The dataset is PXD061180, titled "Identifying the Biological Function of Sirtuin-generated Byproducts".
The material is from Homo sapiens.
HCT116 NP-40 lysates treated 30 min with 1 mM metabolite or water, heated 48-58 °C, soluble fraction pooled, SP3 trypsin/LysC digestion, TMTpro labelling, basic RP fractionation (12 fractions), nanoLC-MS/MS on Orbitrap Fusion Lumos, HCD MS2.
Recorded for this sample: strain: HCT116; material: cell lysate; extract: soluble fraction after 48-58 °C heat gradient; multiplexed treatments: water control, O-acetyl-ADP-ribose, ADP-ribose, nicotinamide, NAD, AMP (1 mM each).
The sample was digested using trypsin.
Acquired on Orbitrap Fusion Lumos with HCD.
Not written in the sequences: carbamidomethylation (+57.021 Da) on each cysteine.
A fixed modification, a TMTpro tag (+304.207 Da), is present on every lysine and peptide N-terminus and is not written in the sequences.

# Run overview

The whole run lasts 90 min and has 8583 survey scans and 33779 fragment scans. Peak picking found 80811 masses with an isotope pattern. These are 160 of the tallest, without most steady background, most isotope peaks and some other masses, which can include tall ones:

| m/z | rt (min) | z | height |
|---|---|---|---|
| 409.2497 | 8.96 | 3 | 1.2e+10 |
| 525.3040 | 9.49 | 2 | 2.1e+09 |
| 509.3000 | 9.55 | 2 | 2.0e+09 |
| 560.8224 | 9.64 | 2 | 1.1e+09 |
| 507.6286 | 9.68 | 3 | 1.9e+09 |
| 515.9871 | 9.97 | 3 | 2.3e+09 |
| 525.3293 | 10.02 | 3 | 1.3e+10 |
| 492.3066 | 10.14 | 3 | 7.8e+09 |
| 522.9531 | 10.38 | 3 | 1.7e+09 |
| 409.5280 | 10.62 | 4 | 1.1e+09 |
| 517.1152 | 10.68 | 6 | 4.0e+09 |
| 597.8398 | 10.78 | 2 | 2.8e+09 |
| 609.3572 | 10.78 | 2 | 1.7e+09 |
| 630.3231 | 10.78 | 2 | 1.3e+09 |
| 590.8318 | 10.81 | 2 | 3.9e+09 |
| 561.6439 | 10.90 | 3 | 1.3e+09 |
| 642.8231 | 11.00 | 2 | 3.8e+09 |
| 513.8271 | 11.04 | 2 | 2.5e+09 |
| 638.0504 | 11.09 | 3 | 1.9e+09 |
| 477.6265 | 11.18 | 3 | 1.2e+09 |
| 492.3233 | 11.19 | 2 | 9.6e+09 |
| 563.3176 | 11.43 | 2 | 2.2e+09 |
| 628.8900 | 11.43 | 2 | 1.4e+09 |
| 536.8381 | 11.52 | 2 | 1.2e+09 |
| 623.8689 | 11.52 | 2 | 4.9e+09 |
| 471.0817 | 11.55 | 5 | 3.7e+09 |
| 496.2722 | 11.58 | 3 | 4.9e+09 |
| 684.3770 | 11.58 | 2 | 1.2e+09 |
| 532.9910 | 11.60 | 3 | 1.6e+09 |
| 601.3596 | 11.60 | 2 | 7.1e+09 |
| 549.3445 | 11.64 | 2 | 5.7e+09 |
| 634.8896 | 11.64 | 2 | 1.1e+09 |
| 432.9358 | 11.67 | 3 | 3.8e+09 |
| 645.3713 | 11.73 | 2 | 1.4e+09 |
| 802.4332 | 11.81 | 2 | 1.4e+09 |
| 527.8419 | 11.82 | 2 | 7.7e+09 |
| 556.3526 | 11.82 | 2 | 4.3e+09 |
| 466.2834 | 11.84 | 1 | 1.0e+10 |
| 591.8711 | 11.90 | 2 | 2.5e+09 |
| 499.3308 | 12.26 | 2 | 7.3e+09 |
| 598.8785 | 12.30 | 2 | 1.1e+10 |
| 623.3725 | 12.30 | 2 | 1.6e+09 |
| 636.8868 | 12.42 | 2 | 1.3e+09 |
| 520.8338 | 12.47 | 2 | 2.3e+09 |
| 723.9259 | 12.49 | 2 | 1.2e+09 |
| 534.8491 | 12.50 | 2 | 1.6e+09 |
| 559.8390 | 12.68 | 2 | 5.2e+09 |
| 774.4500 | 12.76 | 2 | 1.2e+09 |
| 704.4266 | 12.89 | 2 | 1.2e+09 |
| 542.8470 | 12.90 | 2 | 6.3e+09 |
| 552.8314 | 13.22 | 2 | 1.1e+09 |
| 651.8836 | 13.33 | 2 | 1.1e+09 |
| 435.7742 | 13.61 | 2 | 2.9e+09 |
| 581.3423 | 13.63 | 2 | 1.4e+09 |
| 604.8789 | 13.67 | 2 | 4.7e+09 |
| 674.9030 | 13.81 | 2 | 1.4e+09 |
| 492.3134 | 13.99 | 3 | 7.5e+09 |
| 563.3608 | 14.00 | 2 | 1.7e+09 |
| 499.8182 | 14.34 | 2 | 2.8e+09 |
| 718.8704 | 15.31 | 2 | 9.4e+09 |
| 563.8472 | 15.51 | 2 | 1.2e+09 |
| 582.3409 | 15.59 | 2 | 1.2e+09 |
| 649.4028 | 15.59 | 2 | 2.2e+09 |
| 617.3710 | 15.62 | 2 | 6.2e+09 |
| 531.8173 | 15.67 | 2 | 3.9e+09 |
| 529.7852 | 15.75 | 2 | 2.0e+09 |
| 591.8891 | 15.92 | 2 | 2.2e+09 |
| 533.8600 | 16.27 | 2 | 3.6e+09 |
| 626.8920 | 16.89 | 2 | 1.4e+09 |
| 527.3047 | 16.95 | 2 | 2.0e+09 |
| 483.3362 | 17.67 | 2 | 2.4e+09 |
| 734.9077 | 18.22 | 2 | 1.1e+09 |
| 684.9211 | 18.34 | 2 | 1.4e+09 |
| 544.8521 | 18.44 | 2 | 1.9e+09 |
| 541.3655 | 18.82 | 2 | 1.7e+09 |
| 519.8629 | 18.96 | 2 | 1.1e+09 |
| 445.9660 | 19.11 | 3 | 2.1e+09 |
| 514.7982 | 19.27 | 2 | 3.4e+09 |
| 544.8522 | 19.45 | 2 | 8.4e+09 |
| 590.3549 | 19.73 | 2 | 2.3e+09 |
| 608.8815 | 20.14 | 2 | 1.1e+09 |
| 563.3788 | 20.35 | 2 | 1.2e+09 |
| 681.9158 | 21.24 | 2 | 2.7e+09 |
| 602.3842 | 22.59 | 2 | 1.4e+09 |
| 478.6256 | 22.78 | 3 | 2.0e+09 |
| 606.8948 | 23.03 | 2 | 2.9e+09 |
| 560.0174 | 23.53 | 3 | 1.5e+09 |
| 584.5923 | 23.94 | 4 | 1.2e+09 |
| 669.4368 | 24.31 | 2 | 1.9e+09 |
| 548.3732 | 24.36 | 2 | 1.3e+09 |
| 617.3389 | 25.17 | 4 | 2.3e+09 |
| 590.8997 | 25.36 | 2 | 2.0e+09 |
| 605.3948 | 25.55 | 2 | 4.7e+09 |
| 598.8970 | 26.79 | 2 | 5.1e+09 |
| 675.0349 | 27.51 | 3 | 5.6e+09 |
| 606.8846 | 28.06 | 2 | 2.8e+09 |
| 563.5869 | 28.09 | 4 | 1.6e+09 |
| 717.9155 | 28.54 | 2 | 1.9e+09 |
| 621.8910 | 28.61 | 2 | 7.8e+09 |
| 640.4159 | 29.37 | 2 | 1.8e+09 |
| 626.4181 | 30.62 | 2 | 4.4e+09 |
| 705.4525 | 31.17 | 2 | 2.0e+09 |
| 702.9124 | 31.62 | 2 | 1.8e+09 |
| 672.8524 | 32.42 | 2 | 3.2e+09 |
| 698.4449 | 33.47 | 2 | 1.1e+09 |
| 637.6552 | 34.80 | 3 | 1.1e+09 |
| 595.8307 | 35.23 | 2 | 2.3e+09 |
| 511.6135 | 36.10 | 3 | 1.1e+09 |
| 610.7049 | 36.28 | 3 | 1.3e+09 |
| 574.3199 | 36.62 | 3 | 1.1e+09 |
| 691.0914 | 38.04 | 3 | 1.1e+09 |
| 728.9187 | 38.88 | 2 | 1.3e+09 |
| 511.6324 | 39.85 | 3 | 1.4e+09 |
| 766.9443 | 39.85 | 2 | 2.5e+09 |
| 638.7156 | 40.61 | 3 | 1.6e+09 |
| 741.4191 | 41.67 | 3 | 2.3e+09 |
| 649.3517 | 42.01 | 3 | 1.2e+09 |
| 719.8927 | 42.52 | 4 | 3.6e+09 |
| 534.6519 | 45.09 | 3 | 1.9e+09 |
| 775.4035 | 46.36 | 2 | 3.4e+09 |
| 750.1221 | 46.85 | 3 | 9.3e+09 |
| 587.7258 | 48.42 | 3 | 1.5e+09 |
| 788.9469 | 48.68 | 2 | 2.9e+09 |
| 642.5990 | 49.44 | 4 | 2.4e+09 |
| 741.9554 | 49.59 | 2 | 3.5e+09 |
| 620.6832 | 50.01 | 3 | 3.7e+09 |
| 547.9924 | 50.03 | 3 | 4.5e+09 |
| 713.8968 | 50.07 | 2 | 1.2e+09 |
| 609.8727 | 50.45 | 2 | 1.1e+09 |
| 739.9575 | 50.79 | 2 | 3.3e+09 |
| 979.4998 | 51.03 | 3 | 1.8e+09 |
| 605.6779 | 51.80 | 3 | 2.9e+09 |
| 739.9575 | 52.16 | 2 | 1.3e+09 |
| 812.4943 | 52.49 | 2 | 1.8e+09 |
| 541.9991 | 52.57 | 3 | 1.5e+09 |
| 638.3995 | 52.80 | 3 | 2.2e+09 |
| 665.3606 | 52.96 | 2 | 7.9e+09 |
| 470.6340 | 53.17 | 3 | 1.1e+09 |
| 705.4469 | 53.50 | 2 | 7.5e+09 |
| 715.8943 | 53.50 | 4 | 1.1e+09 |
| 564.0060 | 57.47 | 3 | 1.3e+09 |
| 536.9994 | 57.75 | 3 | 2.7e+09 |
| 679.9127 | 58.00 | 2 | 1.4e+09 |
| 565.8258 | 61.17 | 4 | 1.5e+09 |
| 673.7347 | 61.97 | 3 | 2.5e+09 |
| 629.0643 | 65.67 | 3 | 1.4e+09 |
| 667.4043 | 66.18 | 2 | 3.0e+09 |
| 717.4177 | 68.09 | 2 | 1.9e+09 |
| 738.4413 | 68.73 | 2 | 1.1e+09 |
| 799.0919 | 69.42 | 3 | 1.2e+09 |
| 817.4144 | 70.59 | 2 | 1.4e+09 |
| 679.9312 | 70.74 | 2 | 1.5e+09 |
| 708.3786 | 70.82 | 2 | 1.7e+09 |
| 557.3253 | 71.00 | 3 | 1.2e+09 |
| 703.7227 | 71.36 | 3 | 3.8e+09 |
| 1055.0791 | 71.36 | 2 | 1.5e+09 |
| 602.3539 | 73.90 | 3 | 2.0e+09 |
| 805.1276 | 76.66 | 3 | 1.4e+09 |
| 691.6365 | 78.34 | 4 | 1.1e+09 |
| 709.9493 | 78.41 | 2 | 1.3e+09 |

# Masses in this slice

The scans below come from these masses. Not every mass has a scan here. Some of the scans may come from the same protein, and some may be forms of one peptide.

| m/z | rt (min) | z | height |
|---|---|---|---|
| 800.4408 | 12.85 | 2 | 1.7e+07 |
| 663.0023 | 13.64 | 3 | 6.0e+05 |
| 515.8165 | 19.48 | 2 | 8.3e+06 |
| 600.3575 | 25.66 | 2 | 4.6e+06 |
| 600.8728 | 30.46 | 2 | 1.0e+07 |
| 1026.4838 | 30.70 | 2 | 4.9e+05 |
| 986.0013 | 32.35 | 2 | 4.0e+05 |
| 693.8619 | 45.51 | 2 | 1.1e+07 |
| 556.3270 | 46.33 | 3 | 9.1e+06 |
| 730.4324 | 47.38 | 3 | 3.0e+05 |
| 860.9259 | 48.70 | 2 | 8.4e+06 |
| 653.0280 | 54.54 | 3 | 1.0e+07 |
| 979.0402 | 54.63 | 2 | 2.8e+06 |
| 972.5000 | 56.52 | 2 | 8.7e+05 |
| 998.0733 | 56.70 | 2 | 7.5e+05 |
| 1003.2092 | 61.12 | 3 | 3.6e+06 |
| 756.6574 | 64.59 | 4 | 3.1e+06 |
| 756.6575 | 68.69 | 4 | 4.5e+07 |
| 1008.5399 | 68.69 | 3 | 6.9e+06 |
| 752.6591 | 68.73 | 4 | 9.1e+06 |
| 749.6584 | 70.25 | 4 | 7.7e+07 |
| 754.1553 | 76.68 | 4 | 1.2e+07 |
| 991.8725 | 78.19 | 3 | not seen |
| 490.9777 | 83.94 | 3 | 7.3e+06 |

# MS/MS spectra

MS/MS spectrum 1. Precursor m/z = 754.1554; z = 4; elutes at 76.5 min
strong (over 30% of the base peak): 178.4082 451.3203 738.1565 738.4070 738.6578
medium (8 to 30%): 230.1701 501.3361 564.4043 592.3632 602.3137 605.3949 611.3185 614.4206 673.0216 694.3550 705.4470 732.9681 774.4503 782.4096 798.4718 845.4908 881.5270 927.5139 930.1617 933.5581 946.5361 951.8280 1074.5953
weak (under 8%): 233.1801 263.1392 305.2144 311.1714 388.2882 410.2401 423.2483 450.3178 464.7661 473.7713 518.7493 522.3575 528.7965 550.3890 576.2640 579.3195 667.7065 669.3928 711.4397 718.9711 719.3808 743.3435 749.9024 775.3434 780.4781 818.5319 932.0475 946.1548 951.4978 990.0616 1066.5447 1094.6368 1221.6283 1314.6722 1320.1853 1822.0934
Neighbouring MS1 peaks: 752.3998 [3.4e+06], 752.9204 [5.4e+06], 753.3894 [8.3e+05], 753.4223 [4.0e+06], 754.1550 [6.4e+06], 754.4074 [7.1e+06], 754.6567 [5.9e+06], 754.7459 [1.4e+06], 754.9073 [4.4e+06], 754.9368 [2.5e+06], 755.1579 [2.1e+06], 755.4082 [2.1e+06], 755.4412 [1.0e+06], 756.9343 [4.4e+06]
Proposed sequence: SSILLDVKPWDDETDM[Oxidation]AK with a sodium ion in place of a proton (+21.982 Da); the site is not settled
Reliability: 0.90
Peak labels: 305.2144 whole tag, 451.3203 y1, 518.7493 y6^2+, 522.3575 y2, 576.2640 y7^2+, 592.3632 b3, 605.3949 y3-CH4SO, 669.3928 y3, 694.3550 y12^3+, 705.4470 b4, 732.9681 b8^2+, 738.1565 parent-CH4SO^4+, 738.4070 parent-CH4SO^4+ iso1, 738.6578 parent-CH4SO^4+ iso2, 743.3435 y10-CH4SO^2+, 749.9024 parent-NH3^4+, 775.3434 y10^2+, 818.5319 b5, 932.0475 b11^2+, 933.5581 b6

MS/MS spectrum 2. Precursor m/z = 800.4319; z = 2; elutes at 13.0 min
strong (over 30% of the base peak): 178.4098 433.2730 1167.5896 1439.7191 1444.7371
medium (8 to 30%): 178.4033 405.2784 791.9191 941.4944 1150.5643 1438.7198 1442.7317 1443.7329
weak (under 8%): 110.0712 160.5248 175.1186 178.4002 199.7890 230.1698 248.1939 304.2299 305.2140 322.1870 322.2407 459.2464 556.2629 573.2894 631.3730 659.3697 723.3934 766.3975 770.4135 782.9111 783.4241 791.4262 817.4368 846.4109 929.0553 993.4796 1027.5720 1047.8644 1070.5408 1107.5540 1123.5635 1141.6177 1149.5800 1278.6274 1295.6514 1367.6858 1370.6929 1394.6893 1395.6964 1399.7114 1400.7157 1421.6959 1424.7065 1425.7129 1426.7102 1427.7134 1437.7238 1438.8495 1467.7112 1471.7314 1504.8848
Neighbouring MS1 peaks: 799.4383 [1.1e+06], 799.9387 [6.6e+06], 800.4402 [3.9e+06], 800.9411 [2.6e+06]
Proposed sequence: QPEGTPLNHFR
Reliability: 0.99
Peak labels: 110.0712 imm(H), 175.1186 y1, 305.2140 whole tag, 322.1870 y2, 405.2784 a1, 433.2730 b1, 459.2464 y3, 556.2629 y4-NH3, 573.2894 y4, 631.3730 a3, 659.3697 b3, 766.3975 y6-NH3, 783.4241 y6, 791.4262 parent-H2O^2+, 791.9191 parent-NH3^2+, 817.4368 b5, 941.4944 y8, 1027.5720 b7, 1070.5408 y9, 1141.6177 b8, 1149.5800 y10-H2O, 1150.5643 y10-NH3, 1167.5896 y10

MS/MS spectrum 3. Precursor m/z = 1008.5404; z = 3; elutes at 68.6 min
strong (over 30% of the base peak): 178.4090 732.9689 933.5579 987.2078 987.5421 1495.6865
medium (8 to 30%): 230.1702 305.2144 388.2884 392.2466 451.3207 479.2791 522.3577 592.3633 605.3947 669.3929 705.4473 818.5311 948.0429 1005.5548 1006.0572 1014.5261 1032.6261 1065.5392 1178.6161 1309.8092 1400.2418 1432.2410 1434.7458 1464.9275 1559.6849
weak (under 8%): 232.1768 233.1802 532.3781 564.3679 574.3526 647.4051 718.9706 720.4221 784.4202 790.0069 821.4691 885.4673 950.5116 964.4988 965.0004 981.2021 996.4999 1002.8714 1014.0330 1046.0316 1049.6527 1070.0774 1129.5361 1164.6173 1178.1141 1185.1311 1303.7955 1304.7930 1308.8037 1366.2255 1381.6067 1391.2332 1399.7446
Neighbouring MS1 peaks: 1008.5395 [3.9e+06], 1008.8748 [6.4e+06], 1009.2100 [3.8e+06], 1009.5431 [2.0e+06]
Compared with scan 1, the neutral mass is about 10.01 Da heavier. Shared peaks include scan 1's b3, b4, b5, b6, b8^2+, y1, y2 and y3.
Proposed sequence: SSILLDVKPW[Dioxidation]DDETDM[Oxidation]AK
Reliability: 0.85
Runners-up: something unlisted - 0.15
Peak labels: 305.2144 whole tag, 392.2466 b1, 451.3207 y1, 479.2791 b2, 522.3577 y2, 532.3781 internal-VK, 564.3679 a3, 574.3526 b3-H2O, 592.3633 b3, 605.3947 y3-CH4SO, 647.4051 internal-DVK, 669.3929 y3, 705.4473 b4, 720.4221 y4-CH4SO, 732.9689 b8^2+, 784.4202 y4, 818.5311 b5, 821.4691 y5-CH4SO, 885.4673 y5, 933.5579 b6, 948.0429 b11^2+, 950.5116 y6-CH4SO, 964.4988 y11-CH4SO^2+, 965.0004 y11-CH4SO^2+ iso1, 987.2078 parent-CH4SO^3+, 987.5421 parent-CH4SO^3+ iso1, 996.4999 y11^2+, 1002.8714 parent-NH3^3+, 1005.5548 b12^2+, 1006.0572 b12^2+ iso1, 1014.0330 y12-CH4SO^2+, 1014.5261 y12-CH4SO^2+ iso1, 1032.6261 b7, 1046.0316 y12^2+, 1065.5392 y7-CH4SO, 1070.0774 b13^2+, 1129.5361 y7, 1178.1141 b15^2+, 1178.6161 b15^2+ iso1, 1464.9275 b8, 1495.6865 y10-CH4SO, 1559.6849 y10

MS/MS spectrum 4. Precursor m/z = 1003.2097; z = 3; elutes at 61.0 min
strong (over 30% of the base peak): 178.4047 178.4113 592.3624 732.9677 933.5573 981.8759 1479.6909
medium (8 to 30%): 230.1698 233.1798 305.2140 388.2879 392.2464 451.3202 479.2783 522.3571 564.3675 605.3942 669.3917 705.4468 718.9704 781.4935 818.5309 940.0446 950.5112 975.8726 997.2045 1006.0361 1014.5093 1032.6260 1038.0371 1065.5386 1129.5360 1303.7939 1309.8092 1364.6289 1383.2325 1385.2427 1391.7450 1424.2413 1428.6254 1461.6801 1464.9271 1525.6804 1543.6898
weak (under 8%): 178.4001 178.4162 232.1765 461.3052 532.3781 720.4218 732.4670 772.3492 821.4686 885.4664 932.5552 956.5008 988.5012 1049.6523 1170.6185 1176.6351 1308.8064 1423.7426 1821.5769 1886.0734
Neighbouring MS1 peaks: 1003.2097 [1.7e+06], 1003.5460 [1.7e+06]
Compared with scan 1, this peptide measures about 5.99 Da lighter. Shared peaks include scan 1's b3, b4, b5, b6, b8^2+, y1, y2 and y3. Shifted by that mass, divided by the ion's charge: scan 1's y10^2+ to 772.3492.
Proposed sequence: SSILLDVKPW[Oxidation]DDETDM[Oxidation]AK
Reliability: 0.70
Runners-up: something unlisted - 0.30
Peak labels: 305.2140 whole tag, 392.2464 b1, 451.3202 y1, 479.2783 b2, 522.3571 y2, 532.3781 internal-VK, 564.3675 a3, 592.3624 b3, 605.3942 y3-CH4SO, 669.3917 y3, 705.4468 b4, 720.4218 y4-CH4SO, 732.9677 b8^2+, 772.3492 y10^2+, 781.4935 b9^2+, 818.5309 b5, 821.4686 y5-CH4SO, 885.4664 y5, 933.5573 b6, 940.0446 b11^2+, 950.5112 y6-CH4SO, 956.5008 y11-CH4SO^2+, 981.8759 parent-CH4SO^3+, 988.5012 y11^2+, 997.2045 parent-H2O^3+, 1006.0361 y12-CH4SO^2+, 1014.5093 y6, 1032.6260 b7, 1038.0371 y12^2+, 1065.5386 y7-CH4SO, 1129.5360 y7, 1428.6254 y9-H2O, 1464.9271 b8, 1479.6909 y10-CH4SO, 1525.6804 y10-H2O, 1543.6898 y10

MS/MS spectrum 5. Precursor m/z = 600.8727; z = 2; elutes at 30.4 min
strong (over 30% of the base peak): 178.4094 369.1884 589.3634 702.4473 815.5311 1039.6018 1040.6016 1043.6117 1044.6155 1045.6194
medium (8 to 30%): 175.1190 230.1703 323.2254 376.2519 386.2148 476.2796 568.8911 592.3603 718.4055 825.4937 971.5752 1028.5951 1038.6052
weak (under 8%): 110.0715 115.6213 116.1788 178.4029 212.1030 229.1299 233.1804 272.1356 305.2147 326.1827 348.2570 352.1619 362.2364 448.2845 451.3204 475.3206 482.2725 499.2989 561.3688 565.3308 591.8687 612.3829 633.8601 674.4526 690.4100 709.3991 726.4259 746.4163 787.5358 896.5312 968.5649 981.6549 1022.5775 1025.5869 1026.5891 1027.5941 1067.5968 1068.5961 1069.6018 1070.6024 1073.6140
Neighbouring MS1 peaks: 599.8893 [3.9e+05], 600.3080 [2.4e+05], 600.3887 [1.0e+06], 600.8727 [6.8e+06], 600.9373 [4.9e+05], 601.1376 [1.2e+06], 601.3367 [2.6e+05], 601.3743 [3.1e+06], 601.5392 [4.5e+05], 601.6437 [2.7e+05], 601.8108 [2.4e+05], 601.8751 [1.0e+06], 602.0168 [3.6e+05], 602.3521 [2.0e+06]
Proposed sequence: AVNILPNR
Reliability: 0.99
Peak labels: 175.1190 y1, 272.1356 y2-NH3, 305.2147 whole tag, 348.2570 a1, 369.1884 y3-NH3, 376.2519 b1, 386.2148 y3, 475.3206 b2, 482.2725 y4-NH3, 499.2989 y4, 561.3688 a3, 589.3634 b3, 591.8687 parent-H2O^2+, 592.3603 parent-NH3^2+, 612.3829 y5, 674.4526 a4, 702.4473 b4, 709.3991 y6-NH3, 726.4259 y6, 787.5358 a5, 815.5311 b5, 825.4937 y7

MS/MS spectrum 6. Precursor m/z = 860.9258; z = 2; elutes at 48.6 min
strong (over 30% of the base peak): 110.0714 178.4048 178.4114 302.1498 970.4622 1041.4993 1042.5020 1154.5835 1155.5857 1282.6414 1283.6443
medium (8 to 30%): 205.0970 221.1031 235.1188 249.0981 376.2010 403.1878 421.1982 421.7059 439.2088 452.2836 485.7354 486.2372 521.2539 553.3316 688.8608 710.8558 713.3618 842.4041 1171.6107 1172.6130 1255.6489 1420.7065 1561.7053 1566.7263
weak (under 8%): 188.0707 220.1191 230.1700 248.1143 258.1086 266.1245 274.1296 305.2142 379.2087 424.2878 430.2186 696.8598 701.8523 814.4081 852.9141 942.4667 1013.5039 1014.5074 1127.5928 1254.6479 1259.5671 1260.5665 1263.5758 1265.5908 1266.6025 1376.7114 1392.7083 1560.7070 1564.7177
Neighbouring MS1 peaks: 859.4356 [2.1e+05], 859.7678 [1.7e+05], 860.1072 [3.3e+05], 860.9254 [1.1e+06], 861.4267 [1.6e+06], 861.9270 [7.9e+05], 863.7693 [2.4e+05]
Proposed sequence: FTCEQALQHPW
Reliability: 0.99
Peak labels: 110.0714 imm(H), 205.0970 y1, 235.1188 internal-HP, 258.1086 internal-EQ, 266.1245 internal-QH, 302.1498 y2, 305.2142 whole tag, 376.2010 y6^2+, 379.2087 internal-LQH, 421.1982 y3-H2O, 424.2878 a1, 439.2088 y3, 452.2836 b1, 553.3316 b2, 713.3618 b3, 814.4081 a4, 842.4041 b4, 942.4667 a5, 970.4622 b5, 1013.5039 a6, 1014.5074 a6 iso1, 1041.4993 b6, 1042.5020 b6 iso1, 1154.5835 b7, 1254.6479 a8, 1282.6414 b8

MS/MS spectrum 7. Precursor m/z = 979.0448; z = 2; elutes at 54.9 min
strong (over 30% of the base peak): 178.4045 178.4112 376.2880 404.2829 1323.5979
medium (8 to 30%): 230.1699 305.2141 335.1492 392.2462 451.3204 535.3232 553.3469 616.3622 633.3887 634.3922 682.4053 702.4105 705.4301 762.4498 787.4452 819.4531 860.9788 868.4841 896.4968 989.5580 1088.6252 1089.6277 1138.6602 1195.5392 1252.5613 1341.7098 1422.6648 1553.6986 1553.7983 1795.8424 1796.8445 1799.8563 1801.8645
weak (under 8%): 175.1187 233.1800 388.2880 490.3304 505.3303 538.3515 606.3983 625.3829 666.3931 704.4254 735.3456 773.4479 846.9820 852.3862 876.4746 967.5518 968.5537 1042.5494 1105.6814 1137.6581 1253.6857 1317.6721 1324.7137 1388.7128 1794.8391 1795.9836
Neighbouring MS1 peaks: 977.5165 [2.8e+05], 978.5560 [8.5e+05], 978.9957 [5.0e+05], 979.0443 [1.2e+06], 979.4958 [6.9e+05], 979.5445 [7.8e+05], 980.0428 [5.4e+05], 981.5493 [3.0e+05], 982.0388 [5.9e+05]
Proposed sequence: SIQADGLVWGSSK isolated at M+1
Reliability: 0.85
Runners-up: something unlisted - 0.15
Peak labels: 305.2141 whole tag, 392.2462 b1, 451.3204 y1, 505.3303 b2, 538.3515 y2, 616.3622 b3-NH3, 625.3829 y3, 633.3887 b3, 634.3922 b3 iso1, 682.4053 y4, 704.4254 b4, 705.4301 b4 iso1, 819.4531 b5, 868.4841 y5, 876.4746 b6, 967.5518 y6, 968.5537 y6 iso1, 989.5580 b7, 1088.6252 b8, 1089.6277 b8 iso1, 1137.6581 y8, 1138.6602 y8 iso1

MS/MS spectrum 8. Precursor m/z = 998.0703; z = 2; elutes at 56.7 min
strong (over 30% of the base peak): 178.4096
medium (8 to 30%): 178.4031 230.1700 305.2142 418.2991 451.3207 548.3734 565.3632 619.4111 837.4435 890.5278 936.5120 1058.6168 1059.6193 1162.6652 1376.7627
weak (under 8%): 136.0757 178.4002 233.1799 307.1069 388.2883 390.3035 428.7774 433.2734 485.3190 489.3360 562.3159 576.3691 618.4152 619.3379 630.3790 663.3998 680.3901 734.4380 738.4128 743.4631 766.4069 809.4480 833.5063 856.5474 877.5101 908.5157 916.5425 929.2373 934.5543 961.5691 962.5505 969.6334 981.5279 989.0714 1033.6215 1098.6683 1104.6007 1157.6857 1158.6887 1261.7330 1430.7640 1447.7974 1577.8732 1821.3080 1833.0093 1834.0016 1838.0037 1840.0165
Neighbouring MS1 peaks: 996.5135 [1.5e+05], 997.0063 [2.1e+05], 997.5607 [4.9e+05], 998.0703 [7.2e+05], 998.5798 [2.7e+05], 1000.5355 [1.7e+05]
Proposed sequence: QEGFAVPAPLDNK isolated at M+1
Reliability: 0.99
Peak labels: 305.2142 whole tag, 433.2734 b1, 451.3207 y1, 562.3159 b2, 565.3632 y2, 619.3379 b3, 680.3901 y3, 738.4128 a4, 766.4069 b4, 809.4480 a5, 837.4435 b5, 890.5278 y5, 908.5157 a6, 936.5120 b6, 961.5691 y6, 1058.6168 y7, 1059.6193 y7 iso1, 1104.6007 b8, 1157.6857 y8, 1158.6887 y8 iso1

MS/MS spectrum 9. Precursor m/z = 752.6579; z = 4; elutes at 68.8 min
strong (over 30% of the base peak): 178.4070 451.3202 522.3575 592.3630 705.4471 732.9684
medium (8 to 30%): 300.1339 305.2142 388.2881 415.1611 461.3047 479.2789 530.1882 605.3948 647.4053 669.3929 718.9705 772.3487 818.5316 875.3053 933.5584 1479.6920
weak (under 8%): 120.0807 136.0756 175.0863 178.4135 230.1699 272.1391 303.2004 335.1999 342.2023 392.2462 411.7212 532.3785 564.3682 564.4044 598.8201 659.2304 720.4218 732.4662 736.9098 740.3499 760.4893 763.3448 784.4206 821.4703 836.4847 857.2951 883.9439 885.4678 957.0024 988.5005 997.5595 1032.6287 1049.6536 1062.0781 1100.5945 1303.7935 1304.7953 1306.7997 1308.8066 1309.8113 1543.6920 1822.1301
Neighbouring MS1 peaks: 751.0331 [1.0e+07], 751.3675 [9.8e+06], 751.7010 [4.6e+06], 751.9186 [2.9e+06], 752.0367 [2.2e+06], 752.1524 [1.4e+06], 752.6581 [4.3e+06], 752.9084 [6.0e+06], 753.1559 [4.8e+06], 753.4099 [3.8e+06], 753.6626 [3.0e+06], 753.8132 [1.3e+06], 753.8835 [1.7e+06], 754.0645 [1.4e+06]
Relative to scan 1, this peptide measures about 5.99 Da lighter. Recurring here: scan 1's b3, b4, b5, b6, b8^2+, y1, y2 and y3. Shifted by that mass, divided by the ion's charge: that scan's y10^2+ to 772.3487.
Proposed sequence: SSILLDVKPW[Oxidation]DDETDM[Oxidation]AK
Reliability: 0.60
Runners-up: SSILLDVKP[Oxidation]WDDETDM[Oxidation]AK - 0.15; something unlisted - 0.25
The peaks do not settle the modification site.
Peak labels (first sequence): 272.1391 internal-PW[Oxidation]-CO, 300.1339 internal-PW[Oxidation], 303.2004 y3-CH4SO^2+, 305.2142 whole tag, 335.1999 y3^2+, 342.2023 internal-LLD, 392.2462 b1, 415.1611 internal-PW[Oxidation]D, 451.3202 y1, 479.2789 b2, 522.3575 y2, 530.1882 internal-PW[Oxidation]DD, 532.3785 internal-VK, 564.3682 a3, 592.3630 b3, 605.3948 y3-CH4SO, 647.4053 internal-DVK, 659.2304 internal-PW[Oxidation]DDE, 669.3929 y3, 705.4471 b4, 720.4218 y4-CH4SO, 732.9684 b8^2+, 740.3499 y10-CH4SO^2+, 760.4893 internal-LDVK, 763.3448 y10-H2O^2+, 772.3487 y10^2+, 784.4206 y4, 818.5316 b5, 821.4703 y5-CH4SO, 885.4678 y5, 933.5584 b6, 988.5005 y11^2+, 997.5595 b12^2+, 1032.6287 b7, 1062.0781 b13^2+, 1479.6920 y10-CH4SO, 1543.6920 y10

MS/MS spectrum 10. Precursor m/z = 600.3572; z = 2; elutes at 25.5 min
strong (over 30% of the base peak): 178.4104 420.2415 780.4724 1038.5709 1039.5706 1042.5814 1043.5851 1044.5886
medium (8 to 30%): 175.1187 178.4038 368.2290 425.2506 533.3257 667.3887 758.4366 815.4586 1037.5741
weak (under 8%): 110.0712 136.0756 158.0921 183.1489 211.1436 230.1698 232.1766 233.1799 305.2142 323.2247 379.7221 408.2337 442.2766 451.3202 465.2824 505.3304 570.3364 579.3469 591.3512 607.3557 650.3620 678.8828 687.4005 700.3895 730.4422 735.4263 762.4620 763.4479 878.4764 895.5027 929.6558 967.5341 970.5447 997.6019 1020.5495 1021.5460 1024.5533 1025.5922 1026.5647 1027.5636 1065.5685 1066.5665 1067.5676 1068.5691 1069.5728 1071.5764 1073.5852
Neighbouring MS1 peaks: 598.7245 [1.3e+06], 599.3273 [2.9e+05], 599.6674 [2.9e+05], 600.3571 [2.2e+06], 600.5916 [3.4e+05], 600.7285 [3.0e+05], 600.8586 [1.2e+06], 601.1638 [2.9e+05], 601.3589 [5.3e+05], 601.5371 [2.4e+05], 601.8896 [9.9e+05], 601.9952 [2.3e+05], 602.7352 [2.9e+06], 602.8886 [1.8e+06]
Proposed sequence: DLPGAGPLR
Reliability: 0.99
Peak labels: 158.0921 y1-NH3, 175.1187 y1, 305.2142 whole tag, 368.2290 y3-NH3, 420.2415 b1, 425.2506 y4-NH3, 442.2766 y4, 505.3304 a2, 533.3257 b2, 570.3364 y6, 591.3512 parent-H2O^2+, 650.3620 y7-NH3, 667.3887 y7, 687.4005 b4, 730.4422 a5, 758.4366 b5, 763.4479 y8-NH3, 780.4724 y8, 815.4586 b6, 997.6019 a8, 1025.5922 b8

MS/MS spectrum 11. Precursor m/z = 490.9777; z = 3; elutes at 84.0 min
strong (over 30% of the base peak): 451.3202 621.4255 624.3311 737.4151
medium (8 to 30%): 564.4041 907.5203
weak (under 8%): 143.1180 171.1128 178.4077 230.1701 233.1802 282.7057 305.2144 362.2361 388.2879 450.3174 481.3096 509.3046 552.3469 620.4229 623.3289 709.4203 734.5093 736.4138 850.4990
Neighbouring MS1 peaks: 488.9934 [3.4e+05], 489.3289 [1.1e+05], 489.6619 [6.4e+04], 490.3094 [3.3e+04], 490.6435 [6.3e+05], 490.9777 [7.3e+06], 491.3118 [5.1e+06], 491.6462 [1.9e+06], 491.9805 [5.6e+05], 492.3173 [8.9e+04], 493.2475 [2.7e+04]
Proposed sequence: GFDILGIK
Reliability: 0.99
Peak labels: 143.1180 internal-LG-CO, 171.1128 internal-LG, 282.7057 y2^2+, 305.2144 whole tag, 362.2361 b1, 451.3202 y1, 481.3096 a2, 509.3046 b2, 564.4041 y2, 621.4255 y3, 624.3311 b3, 709.4203 a4, 734.5093 y4, 737.4151 b4, 850.4990 b5, 907.5203 b6

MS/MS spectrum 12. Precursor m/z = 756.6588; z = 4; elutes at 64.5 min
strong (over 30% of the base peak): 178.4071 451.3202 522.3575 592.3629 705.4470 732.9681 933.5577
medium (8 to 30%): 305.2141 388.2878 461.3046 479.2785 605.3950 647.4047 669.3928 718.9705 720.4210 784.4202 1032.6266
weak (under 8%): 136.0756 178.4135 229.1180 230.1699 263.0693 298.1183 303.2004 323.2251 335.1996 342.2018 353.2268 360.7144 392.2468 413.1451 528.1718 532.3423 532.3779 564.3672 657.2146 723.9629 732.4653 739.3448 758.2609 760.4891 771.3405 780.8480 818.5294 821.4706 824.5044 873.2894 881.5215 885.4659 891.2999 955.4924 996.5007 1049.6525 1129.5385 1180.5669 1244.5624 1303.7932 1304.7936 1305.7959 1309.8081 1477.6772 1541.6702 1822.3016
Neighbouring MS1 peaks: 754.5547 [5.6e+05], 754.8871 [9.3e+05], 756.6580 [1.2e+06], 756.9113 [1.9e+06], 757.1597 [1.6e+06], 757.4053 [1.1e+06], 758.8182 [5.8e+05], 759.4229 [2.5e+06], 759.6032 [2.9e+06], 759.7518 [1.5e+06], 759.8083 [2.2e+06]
The same neutral mass as scan 3, in a different charge state, but 4 min earlier. Recurring here: scan 3's b8^2+, y1, y2, y3, y4, y5, y7 and y11^2+.
Proposed sequence: SSILLDVKPW[Dioxidation]DDETDM[Oxidation]AK
Reliability: 0.85
Runners-up: something unlisted - 0.15
Peak labels: 229.1180 internal-LD, 263.0693 internal-DM[Oxidation], 303.2004 y3-CH4SO^2+, 305.2141 whole tag, 335.1996 y3^2+, 342.2018 internal-LLD, 392.2468 b1, 451.3202 y1, 479.2785 b2, 522.3575 y2, 532.3779 internal-VK, 564.3672 a3, 592.3629 b3, 605.3950 y3-CH4SO, 647.4047 internal-DVK, 669.3928 y3, 705.4470 b4, 720.4210 y4-CH4SO, 723.9629 b8-H2O^2+, 732.9681 b8^2+, 760.4891 internal-LDVK, 771.3405 y10-H2O^2+, 784.4202 y4, 818.5294 b5, 821.4706 y5-CH4SO, 881.5215 b10-H2O^2+, 885.4659 y5, 933.5577 b6, 996.5007 y11^2+, 1032.6266 b7, 1129.5385 y7, 1180.5669 y8-CH4SO, 1244.5624 y8, 1541.6702 y10-H2O

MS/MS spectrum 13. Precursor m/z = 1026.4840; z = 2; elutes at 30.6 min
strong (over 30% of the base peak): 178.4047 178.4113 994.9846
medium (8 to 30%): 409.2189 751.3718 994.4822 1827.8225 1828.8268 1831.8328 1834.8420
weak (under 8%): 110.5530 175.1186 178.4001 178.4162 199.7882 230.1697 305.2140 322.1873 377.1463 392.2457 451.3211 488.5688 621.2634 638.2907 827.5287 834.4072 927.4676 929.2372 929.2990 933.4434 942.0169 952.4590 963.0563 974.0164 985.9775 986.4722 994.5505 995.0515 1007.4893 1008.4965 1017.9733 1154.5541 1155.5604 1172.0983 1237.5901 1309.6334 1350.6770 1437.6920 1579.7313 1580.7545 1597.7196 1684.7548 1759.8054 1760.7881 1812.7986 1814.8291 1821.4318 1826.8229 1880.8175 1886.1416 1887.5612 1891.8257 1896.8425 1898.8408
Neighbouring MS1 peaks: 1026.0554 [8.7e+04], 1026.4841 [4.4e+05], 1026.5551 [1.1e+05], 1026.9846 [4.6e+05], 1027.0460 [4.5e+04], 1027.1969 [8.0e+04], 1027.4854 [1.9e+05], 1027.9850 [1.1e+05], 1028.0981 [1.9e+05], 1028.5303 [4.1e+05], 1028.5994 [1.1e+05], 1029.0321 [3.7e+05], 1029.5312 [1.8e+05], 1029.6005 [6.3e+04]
Proposed sequence: SCQAM[Oxidation]FQQINDSFR
Reliability: 0.90
Peak labels: 175.1186 y1, 305.2140 whole tag, 322.1873 y2, 392.2457 b1, 409.2189 y3, 621.2634 y5-NH3, 638.2907 y5, 751.3718 b4, 834.4072 b5-CH4SO, 994.4822 parent-CH4SO^2+, 1007.4893 y8, 1008.4965 y8 iso1, 1017.9733 parent-NH3^2+, 1154.5541 y9, 1237.5901 y10-CH4SO, 1350.6770 b9-CH4SO

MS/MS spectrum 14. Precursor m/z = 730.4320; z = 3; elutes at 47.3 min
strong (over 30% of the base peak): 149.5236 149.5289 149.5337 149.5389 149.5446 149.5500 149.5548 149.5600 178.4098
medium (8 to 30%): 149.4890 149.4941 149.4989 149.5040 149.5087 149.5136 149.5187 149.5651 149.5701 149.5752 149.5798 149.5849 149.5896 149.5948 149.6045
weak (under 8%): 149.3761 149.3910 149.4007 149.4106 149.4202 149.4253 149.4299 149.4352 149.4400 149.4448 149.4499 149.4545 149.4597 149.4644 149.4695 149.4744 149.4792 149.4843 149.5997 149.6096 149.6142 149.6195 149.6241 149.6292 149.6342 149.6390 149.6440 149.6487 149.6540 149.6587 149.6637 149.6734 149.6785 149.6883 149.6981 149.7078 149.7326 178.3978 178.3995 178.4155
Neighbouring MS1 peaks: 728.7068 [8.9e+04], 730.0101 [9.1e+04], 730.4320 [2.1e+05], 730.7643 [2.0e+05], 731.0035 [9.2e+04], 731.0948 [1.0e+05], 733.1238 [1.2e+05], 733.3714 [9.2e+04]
Proposed sequence: not identified

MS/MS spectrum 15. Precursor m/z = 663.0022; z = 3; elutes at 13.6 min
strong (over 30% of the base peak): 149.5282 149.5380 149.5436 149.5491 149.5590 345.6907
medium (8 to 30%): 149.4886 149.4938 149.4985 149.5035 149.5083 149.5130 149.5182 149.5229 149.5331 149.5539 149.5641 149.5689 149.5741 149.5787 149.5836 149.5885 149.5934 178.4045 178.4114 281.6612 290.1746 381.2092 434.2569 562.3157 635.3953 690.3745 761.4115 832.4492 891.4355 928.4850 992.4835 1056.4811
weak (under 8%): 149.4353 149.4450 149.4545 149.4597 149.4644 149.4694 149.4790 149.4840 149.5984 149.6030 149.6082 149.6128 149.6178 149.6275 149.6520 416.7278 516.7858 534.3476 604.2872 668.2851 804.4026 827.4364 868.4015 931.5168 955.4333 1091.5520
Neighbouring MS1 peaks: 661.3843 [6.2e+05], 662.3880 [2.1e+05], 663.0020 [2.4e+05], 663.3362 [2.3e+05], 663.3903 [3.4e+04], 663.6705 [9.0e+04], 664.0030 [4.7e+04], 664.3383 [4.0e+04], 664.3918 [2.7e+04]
Proposed sequence: EQQAAVTSSIM[Oxidation]QAM[Oxidation]R
Reliability: 0.90
Peak labels: 434.2569 b1, 562.3157 b2, 604.2872 y5-CH4SO, 668.2851 y5, 690.3745 b3, 761.4115 b4, 804.4026 y7-CH4SO, 832.4492 b5, 868.4015 y7, 891.4355 y8-CH4SO, 931.5168 b6, 955.4333 y8, 992.4835 y9-CH4SO, 1056.4811 y9, 1091.5520 y10-CH4SO

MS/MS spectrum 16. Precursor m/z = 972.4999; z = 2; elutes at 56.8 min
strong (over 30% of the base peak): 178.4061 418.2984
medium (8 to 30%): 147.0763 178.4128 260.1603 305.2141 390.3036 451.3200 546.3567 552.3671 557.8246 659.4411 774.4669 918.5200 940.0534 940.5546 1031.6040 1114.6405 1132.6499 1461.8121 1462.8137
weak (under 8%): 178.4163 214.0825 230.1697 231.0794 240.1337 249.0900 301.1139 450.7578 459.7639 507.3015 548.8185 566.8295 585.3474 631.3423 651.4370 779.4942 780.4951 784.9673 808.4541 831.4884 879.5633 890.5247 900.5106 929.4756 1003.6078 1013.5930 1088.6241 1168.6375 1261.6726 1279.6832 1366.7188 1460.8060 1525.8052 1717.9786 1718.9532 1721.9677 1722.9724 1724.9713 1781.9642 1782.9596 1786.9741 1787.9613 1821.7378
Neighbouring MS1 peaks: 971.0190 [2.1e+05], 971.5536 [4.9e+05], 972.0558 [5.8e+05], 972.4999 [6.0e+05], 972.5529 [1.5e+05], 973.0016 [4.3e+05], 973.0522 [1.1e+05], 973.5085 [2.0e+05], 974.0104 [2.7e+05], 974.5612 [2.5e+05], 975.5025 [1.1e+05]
Proposed sequence: LQLDGSLTM[Oxidation]SSSGSLQ
Reliability: 0.99
Peak labels: 147.0763 y1, 260.1603 y2, 305.2141 whole tag, 390.3036 a1, 418.2984 b1, 546.3567 b2, 659.4411 b3, 774.4669 b4, 831.4884 b5, 890.5247 a6, 900.5106 b6-H2O, 918.5200 b6, 1003.6078 a7, 1013.5930 b7-H2O, 1031.6040 b7, 1114.6405 b8-H2O, 1132.6499 b8, 1261.6726 b9-H2O, 1279.6832 b9, 1366.7188 b10

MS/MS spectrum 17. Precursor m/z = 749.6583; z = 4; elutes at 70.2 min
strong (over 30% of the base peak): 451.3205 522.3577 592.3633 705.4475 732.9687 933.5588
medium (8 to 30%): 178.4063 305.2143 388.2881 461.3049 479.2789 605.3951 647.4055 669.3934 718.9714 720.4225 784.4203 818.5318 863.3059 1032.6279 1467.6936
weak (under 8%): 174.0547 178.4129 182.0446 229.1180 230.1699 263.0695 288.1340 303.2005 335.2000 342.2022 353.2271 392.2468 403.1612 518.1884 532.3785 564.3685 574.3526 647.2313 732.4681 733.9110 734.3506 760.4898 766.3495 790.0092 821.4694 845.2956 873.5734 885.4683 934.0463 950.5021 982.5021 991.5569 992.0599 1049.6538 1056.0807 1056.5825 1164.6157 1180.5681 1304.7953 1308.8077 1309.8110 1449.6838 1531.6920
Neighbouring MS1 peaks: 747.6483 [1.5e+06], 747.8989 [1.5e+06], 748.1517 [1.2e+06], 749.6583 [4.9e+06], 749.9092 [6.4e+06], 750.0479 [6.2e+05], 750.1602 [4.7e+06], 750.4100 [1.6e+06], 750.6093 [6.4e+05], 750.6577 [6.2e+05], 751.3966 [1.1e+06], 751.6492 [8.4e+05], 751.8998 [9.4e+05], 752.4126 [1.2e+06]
Against scan 1, this peptide measures about 17.99 Da lighter. Recurring here: that scan's b3, b4, b5, b6, b8^2+, y1, y2 and y3. Shifted by that mass, divided by the ion's charge: scan 1's y10^2+ to 766.3495.
Proposed sequence: SSILLDVKPW[Trp->Kynurenin]DDETDM[Oxidation]AK
Reliability: 0.85
Runners-up: something unlisted - 0.15
Peak labels: 229.1180 internal-LD, 263.0695 internal-DM[Oxidation], 288.1340 internal-PW[Trp->Kynurenin], 303.2005 y3-CH4SO^2+, 305.2143 whole tag, 335.2000 y3^2+, 342.2022 internal-LLD, 392.2468 b1, 403.1612 internal-PW[Trp->Kynurenin]D, 451.3205 y1, 479.2789 b2, 518.1884 internal-PW[Trp->Kynurenin]DD, 522.3577 y2, 532.3785 internal-VK, 564.3685 a3, 574.3526 b3-H2O, 592.3633 b3, 605.3951 y3-CH4SO, 647.2313 internal-PW[Trp->Kynurenin]DDE, 647.4055 internal-DVK, 669.3934 y3, 705.4475 b4, 720.4225 y4-CH4SO, 732.9687 b8^2+, 734.3506 y10-CH4SO^2+, 760.4898 internal-LDVK, 766.3495 y10^2+, 784.4203 y4, 818.5318 b5, 821.4694 y5-CH4SO, 885.4683 y5, 933.5588 b6, 934.0463 b11^2+, 950.5021 y11-CH4SO^2+, 982.5021 y11^2+, 991.5569 b12^2+, 992.0599 b12^2+ iso1, 1032.6279 b7, 1056.0807 b13^2+, 1056.5825 b13^2+ iso1, 1180.5681 y8-CH4SO, 1467.6936 y10-CH4SO, 1531.6920 y10

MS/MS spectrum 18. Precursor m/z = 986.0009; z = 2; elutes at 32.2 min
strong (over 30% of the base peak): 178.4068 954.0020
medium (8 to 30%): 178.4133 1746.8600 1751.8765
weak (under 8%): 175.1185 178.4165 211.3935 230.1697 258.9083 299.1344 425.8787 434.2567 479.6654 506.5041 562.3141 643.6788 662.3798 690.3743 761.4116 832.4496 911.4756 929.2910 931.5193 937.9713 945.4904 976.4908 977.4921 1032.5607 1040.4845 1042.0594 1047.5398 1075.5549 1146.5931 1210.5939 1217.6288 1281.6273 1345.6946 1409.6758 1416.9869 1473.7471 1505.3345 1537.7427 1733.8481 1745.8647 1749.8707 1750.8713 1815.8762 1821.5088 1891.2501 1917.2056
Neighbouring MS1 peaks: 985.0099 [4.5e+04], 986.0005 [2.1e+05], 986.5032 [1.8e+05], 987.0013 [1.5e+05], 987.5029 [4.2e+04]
Proposed sequence: EQQAAVTSSIM[Oxidation]QAMR
Reliability: 0.50
Runners-up: EQQAAVTSSIMQAM[Oxidation]R - 0.40
The peaks do not settle the modification site.
Peak labels (first sequence): 175.1185 y1, 434.2567 b1, 562.3141 b2, 662.3798 a3, 690.3743 b3, 761.4116 b4, 832.4496 b5, 931.5193 b6, 954.0020 parent-CH4SO^2+, 976.4908 y9-CH4SO, 977.4921 parent-NH3^2+, 1032.5607 b7, 1040.4845 y9, 1075.5549 y10-CH4SO, 1146.5931 y11-CH4SO, 1210.5939 y11, 1217.6288 y12-CH4SO, 1281.6273 y12, 1345.6946 y13-CH4SO, 1409.6758 y13, 1473.7471 y14-CH4SO, 1537.7427 y14

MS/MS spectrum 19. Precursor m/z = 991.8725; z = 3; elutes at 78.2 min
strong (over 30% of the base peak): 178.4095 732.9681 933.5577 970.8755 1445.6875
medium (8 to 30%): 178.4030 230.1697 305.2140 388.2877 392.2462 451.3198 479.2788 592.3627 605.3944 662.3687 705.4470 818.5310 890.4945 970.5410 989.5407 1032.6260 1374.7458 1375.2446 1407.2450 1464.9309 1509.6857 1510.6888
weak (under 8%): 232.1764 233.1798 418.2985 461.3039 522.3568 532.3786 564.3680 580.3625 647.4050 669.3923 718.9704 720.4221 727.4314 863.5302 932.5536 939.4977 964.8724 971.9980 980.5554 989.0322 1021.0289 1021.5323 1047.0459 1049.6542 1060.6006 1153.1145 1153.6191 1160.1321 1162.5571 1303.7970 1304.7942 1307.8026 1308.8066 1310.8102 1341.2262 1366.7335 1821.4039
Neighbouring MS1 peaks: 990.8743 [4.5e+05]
Proposed sequence: SSILLDVKPWDD[Dehydrated]ETDM[Oxidation]AK
Reliability: 0.40
Runners-up: SSILLDVKPWD[Dehydrated]DETDM[Oxidation]AK - 0.40; something unlisted - 0.20
The peaks do not settle the modification site.
Peak labels (first sequence): 305.2140 whole tag, 392.2462 b1, 451.3198 y1, 479.2788 b2, 522.3568 y2, 564.3680 a3, 592.3627 b3, 605.3944 y3-CH4SO, 647.4050 internal-DVK, 669.3923 y3, 705.4470 b4, 720.4221 y4-CH4SO, 732.9681 b8^2+, 818.5310 b5, 933.5577 b6, 970.5410 parent-CH4SO^3+, 980.5554 b12^2+, 989.0322 y12-CH4SO^2+, 989.5407 y12-CH4SO^2+ iso1, 1021.0289 y12^2+, 1021.5323 y12^2+ iso1, 1032.6260 b7, 1153.1145 b15^2+, 1153.6191 b15^2+ iso1, 1162.5571 y8-CH4SO, 1445.6875 y10-CH4SO, 1464.9309 b8, 1509.6857 y10, 1510.6888 y10 iso1

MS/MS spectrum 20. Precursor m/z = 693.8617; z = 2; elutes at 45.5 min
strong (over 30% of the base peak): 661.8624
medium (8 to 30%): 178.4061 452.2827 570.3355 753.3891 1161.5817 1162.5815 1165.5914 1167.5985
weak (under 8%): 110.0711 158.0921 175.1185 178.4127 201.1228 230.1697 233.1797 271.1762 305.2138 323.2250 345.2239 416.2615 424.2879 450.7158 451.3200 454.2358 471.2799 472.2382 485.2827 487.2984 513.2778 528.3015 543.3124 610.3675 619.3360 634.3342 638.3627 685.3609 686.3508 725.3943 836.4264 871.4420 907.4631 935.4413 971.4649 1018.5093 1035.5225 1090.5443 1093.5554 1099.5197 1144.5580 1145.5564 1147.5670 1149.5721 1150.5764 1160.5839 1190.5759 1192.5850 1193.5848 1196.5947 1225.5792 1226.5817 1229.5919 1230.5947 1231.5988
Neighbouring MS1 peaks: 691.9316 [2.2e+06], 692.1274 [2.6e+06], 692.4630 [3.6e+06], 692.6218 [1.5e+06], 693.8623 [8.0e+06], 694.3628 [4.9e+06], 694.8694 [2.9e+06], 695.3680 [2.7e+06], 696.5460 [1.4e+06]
Proposed sequence: FWDM[Oxidation]AQLR
Reliability: 0.99
Peak labels: 158.0921 y1-NH3, 175.1185 y1, 271.1762 y2-NH3, 305.2138 whole tag, 416.2615 y3, 424.2879 a1, 452.2827 b1, 487.2984 y4, 570.3355 y5-CH4SO, 610.3675 a2, 634.3342 y5, 638.3627 b2, 661.8624 parent-CH4SO^2+, 685.3609 y6-CH4SO, 725.3943 a3, 753.3891 b3, 836.4264 b4-CH4SO, 871.4420 y7-CH4SO, 907.4631 b5-CH4SO, 935.4413 y7, 971.4649 b5, 1035.5225 b6-CH4SO, 1099.5197 b6

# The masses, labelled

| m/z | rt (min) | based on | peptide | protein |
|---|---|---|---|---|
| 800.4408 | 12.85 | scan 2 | QPEGTPLNHFR | EDC4 |
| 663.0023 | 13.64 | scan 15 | EQQAAVTSSIM[Oxidation]QAM[Oxidation]R | EDC4 |
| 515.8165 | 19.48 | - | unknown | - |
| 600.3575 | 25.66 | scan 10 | DLPGAGPLR | ABCB6 |
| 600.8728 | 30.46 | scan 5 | AVNILPNR | WDR55 |
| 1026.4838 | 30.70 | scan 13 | SCQAM[Oxidation]FQQINDSFR | EDC4 |
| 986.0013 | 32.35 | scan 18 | EQQAAVTSSIM[Oxidation]QAMR (site uncertain) | EDC4 |
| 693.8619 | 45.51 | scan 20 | FWDM[Oxidation]AQLR | WDR55 |
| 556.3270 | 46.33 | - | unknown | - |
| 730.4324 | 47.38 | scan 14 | unknown | - |
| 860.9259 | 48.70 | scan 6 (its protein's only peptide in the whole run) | FTCEQALQHPW | CAMK1 (rests on one peptide) |
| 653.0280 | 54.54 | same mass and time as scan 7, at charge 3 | SIQADGLVWGSSK isolated at M+1 | EEF1B2 |
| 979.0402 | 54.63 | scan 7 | SIQADGLVWGSSK isolated at M+1 | EEF1B2 |
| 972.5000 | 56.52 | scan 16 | LQLDGSLTM[Oxidation]SSSGSLQ | EDC4 |
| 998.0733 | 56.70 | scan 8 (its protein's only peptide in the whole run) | QEGFAVPAPLDNK isolated at M+1 | RFX7 (rests on one peptide) |
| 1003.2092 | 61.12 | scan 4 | SSILLDVKPW[Oxidation]DDETDM[Oxidation]AK (uncertain) | EEF1B2, if the peptide is right |
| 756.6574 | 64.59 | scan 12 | SSILLDVKPW[Dioxidation]DDETDM[Oxidation]AK | EEF1B2 |
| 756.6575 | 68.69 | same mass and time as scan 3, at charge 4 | SSILLDVKPW[Dioxidation]DDETDM[Oxidation]AK | EEF1B2 |
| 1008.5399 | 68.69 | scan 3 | SSILLDVKPW[Dioxidation]DDETDM[Oxidation]AK | EEF1B2 |
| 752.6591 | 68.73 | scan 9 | SSILLDVKPW[Oxidation]DDETDM[Oxidation]AK (uncertain) | EEF1B2, if the peptide is right |
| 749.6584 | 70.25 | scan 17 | SSILLDVKPW[Trp->Kynurenin]DDETDM[Oxidation]AK | EEF1B2 |
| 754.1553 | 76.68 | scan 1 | SSILLDVKPWDDETDM[Oxidation]AK plus a sodium ion in place of a proton (+21.982 Da), site not determined | EEF1B2 |
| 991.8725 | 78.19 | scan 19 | SSILLDVKPWDD[Dehydrated]ETDM[Oxidation]AK (only a guess) | EEF1B2, if the peptide is right |
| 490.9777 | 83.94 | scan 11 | GFDILGIK | RARS1 |

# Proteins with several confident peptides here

- Scans 1, 3, 7, 12 and 17: 2 peptides of Elongation factor 1-beta (EEF1B2, P24534). These scans cover residues 140-157 and 164-176 of its 225 residues. Scans 4, 9 and 19 may belong here too.
- Scans 2, 13, 15, 16 and 18: 4 peptides of Enhancer of mRNA-decapping protein 4 (EDC4, Q6P2E9). These scans cover residues 223-233, 659-674, 1129-1142 and 1233-1247 of its 1401 residues.
- Scans 5 and 20: 2 peptides of WD repeat-containing protein 55 (WDR55, Q9H6Y2). These scans cover residues 278-285 and 321-328 of its 383 residues.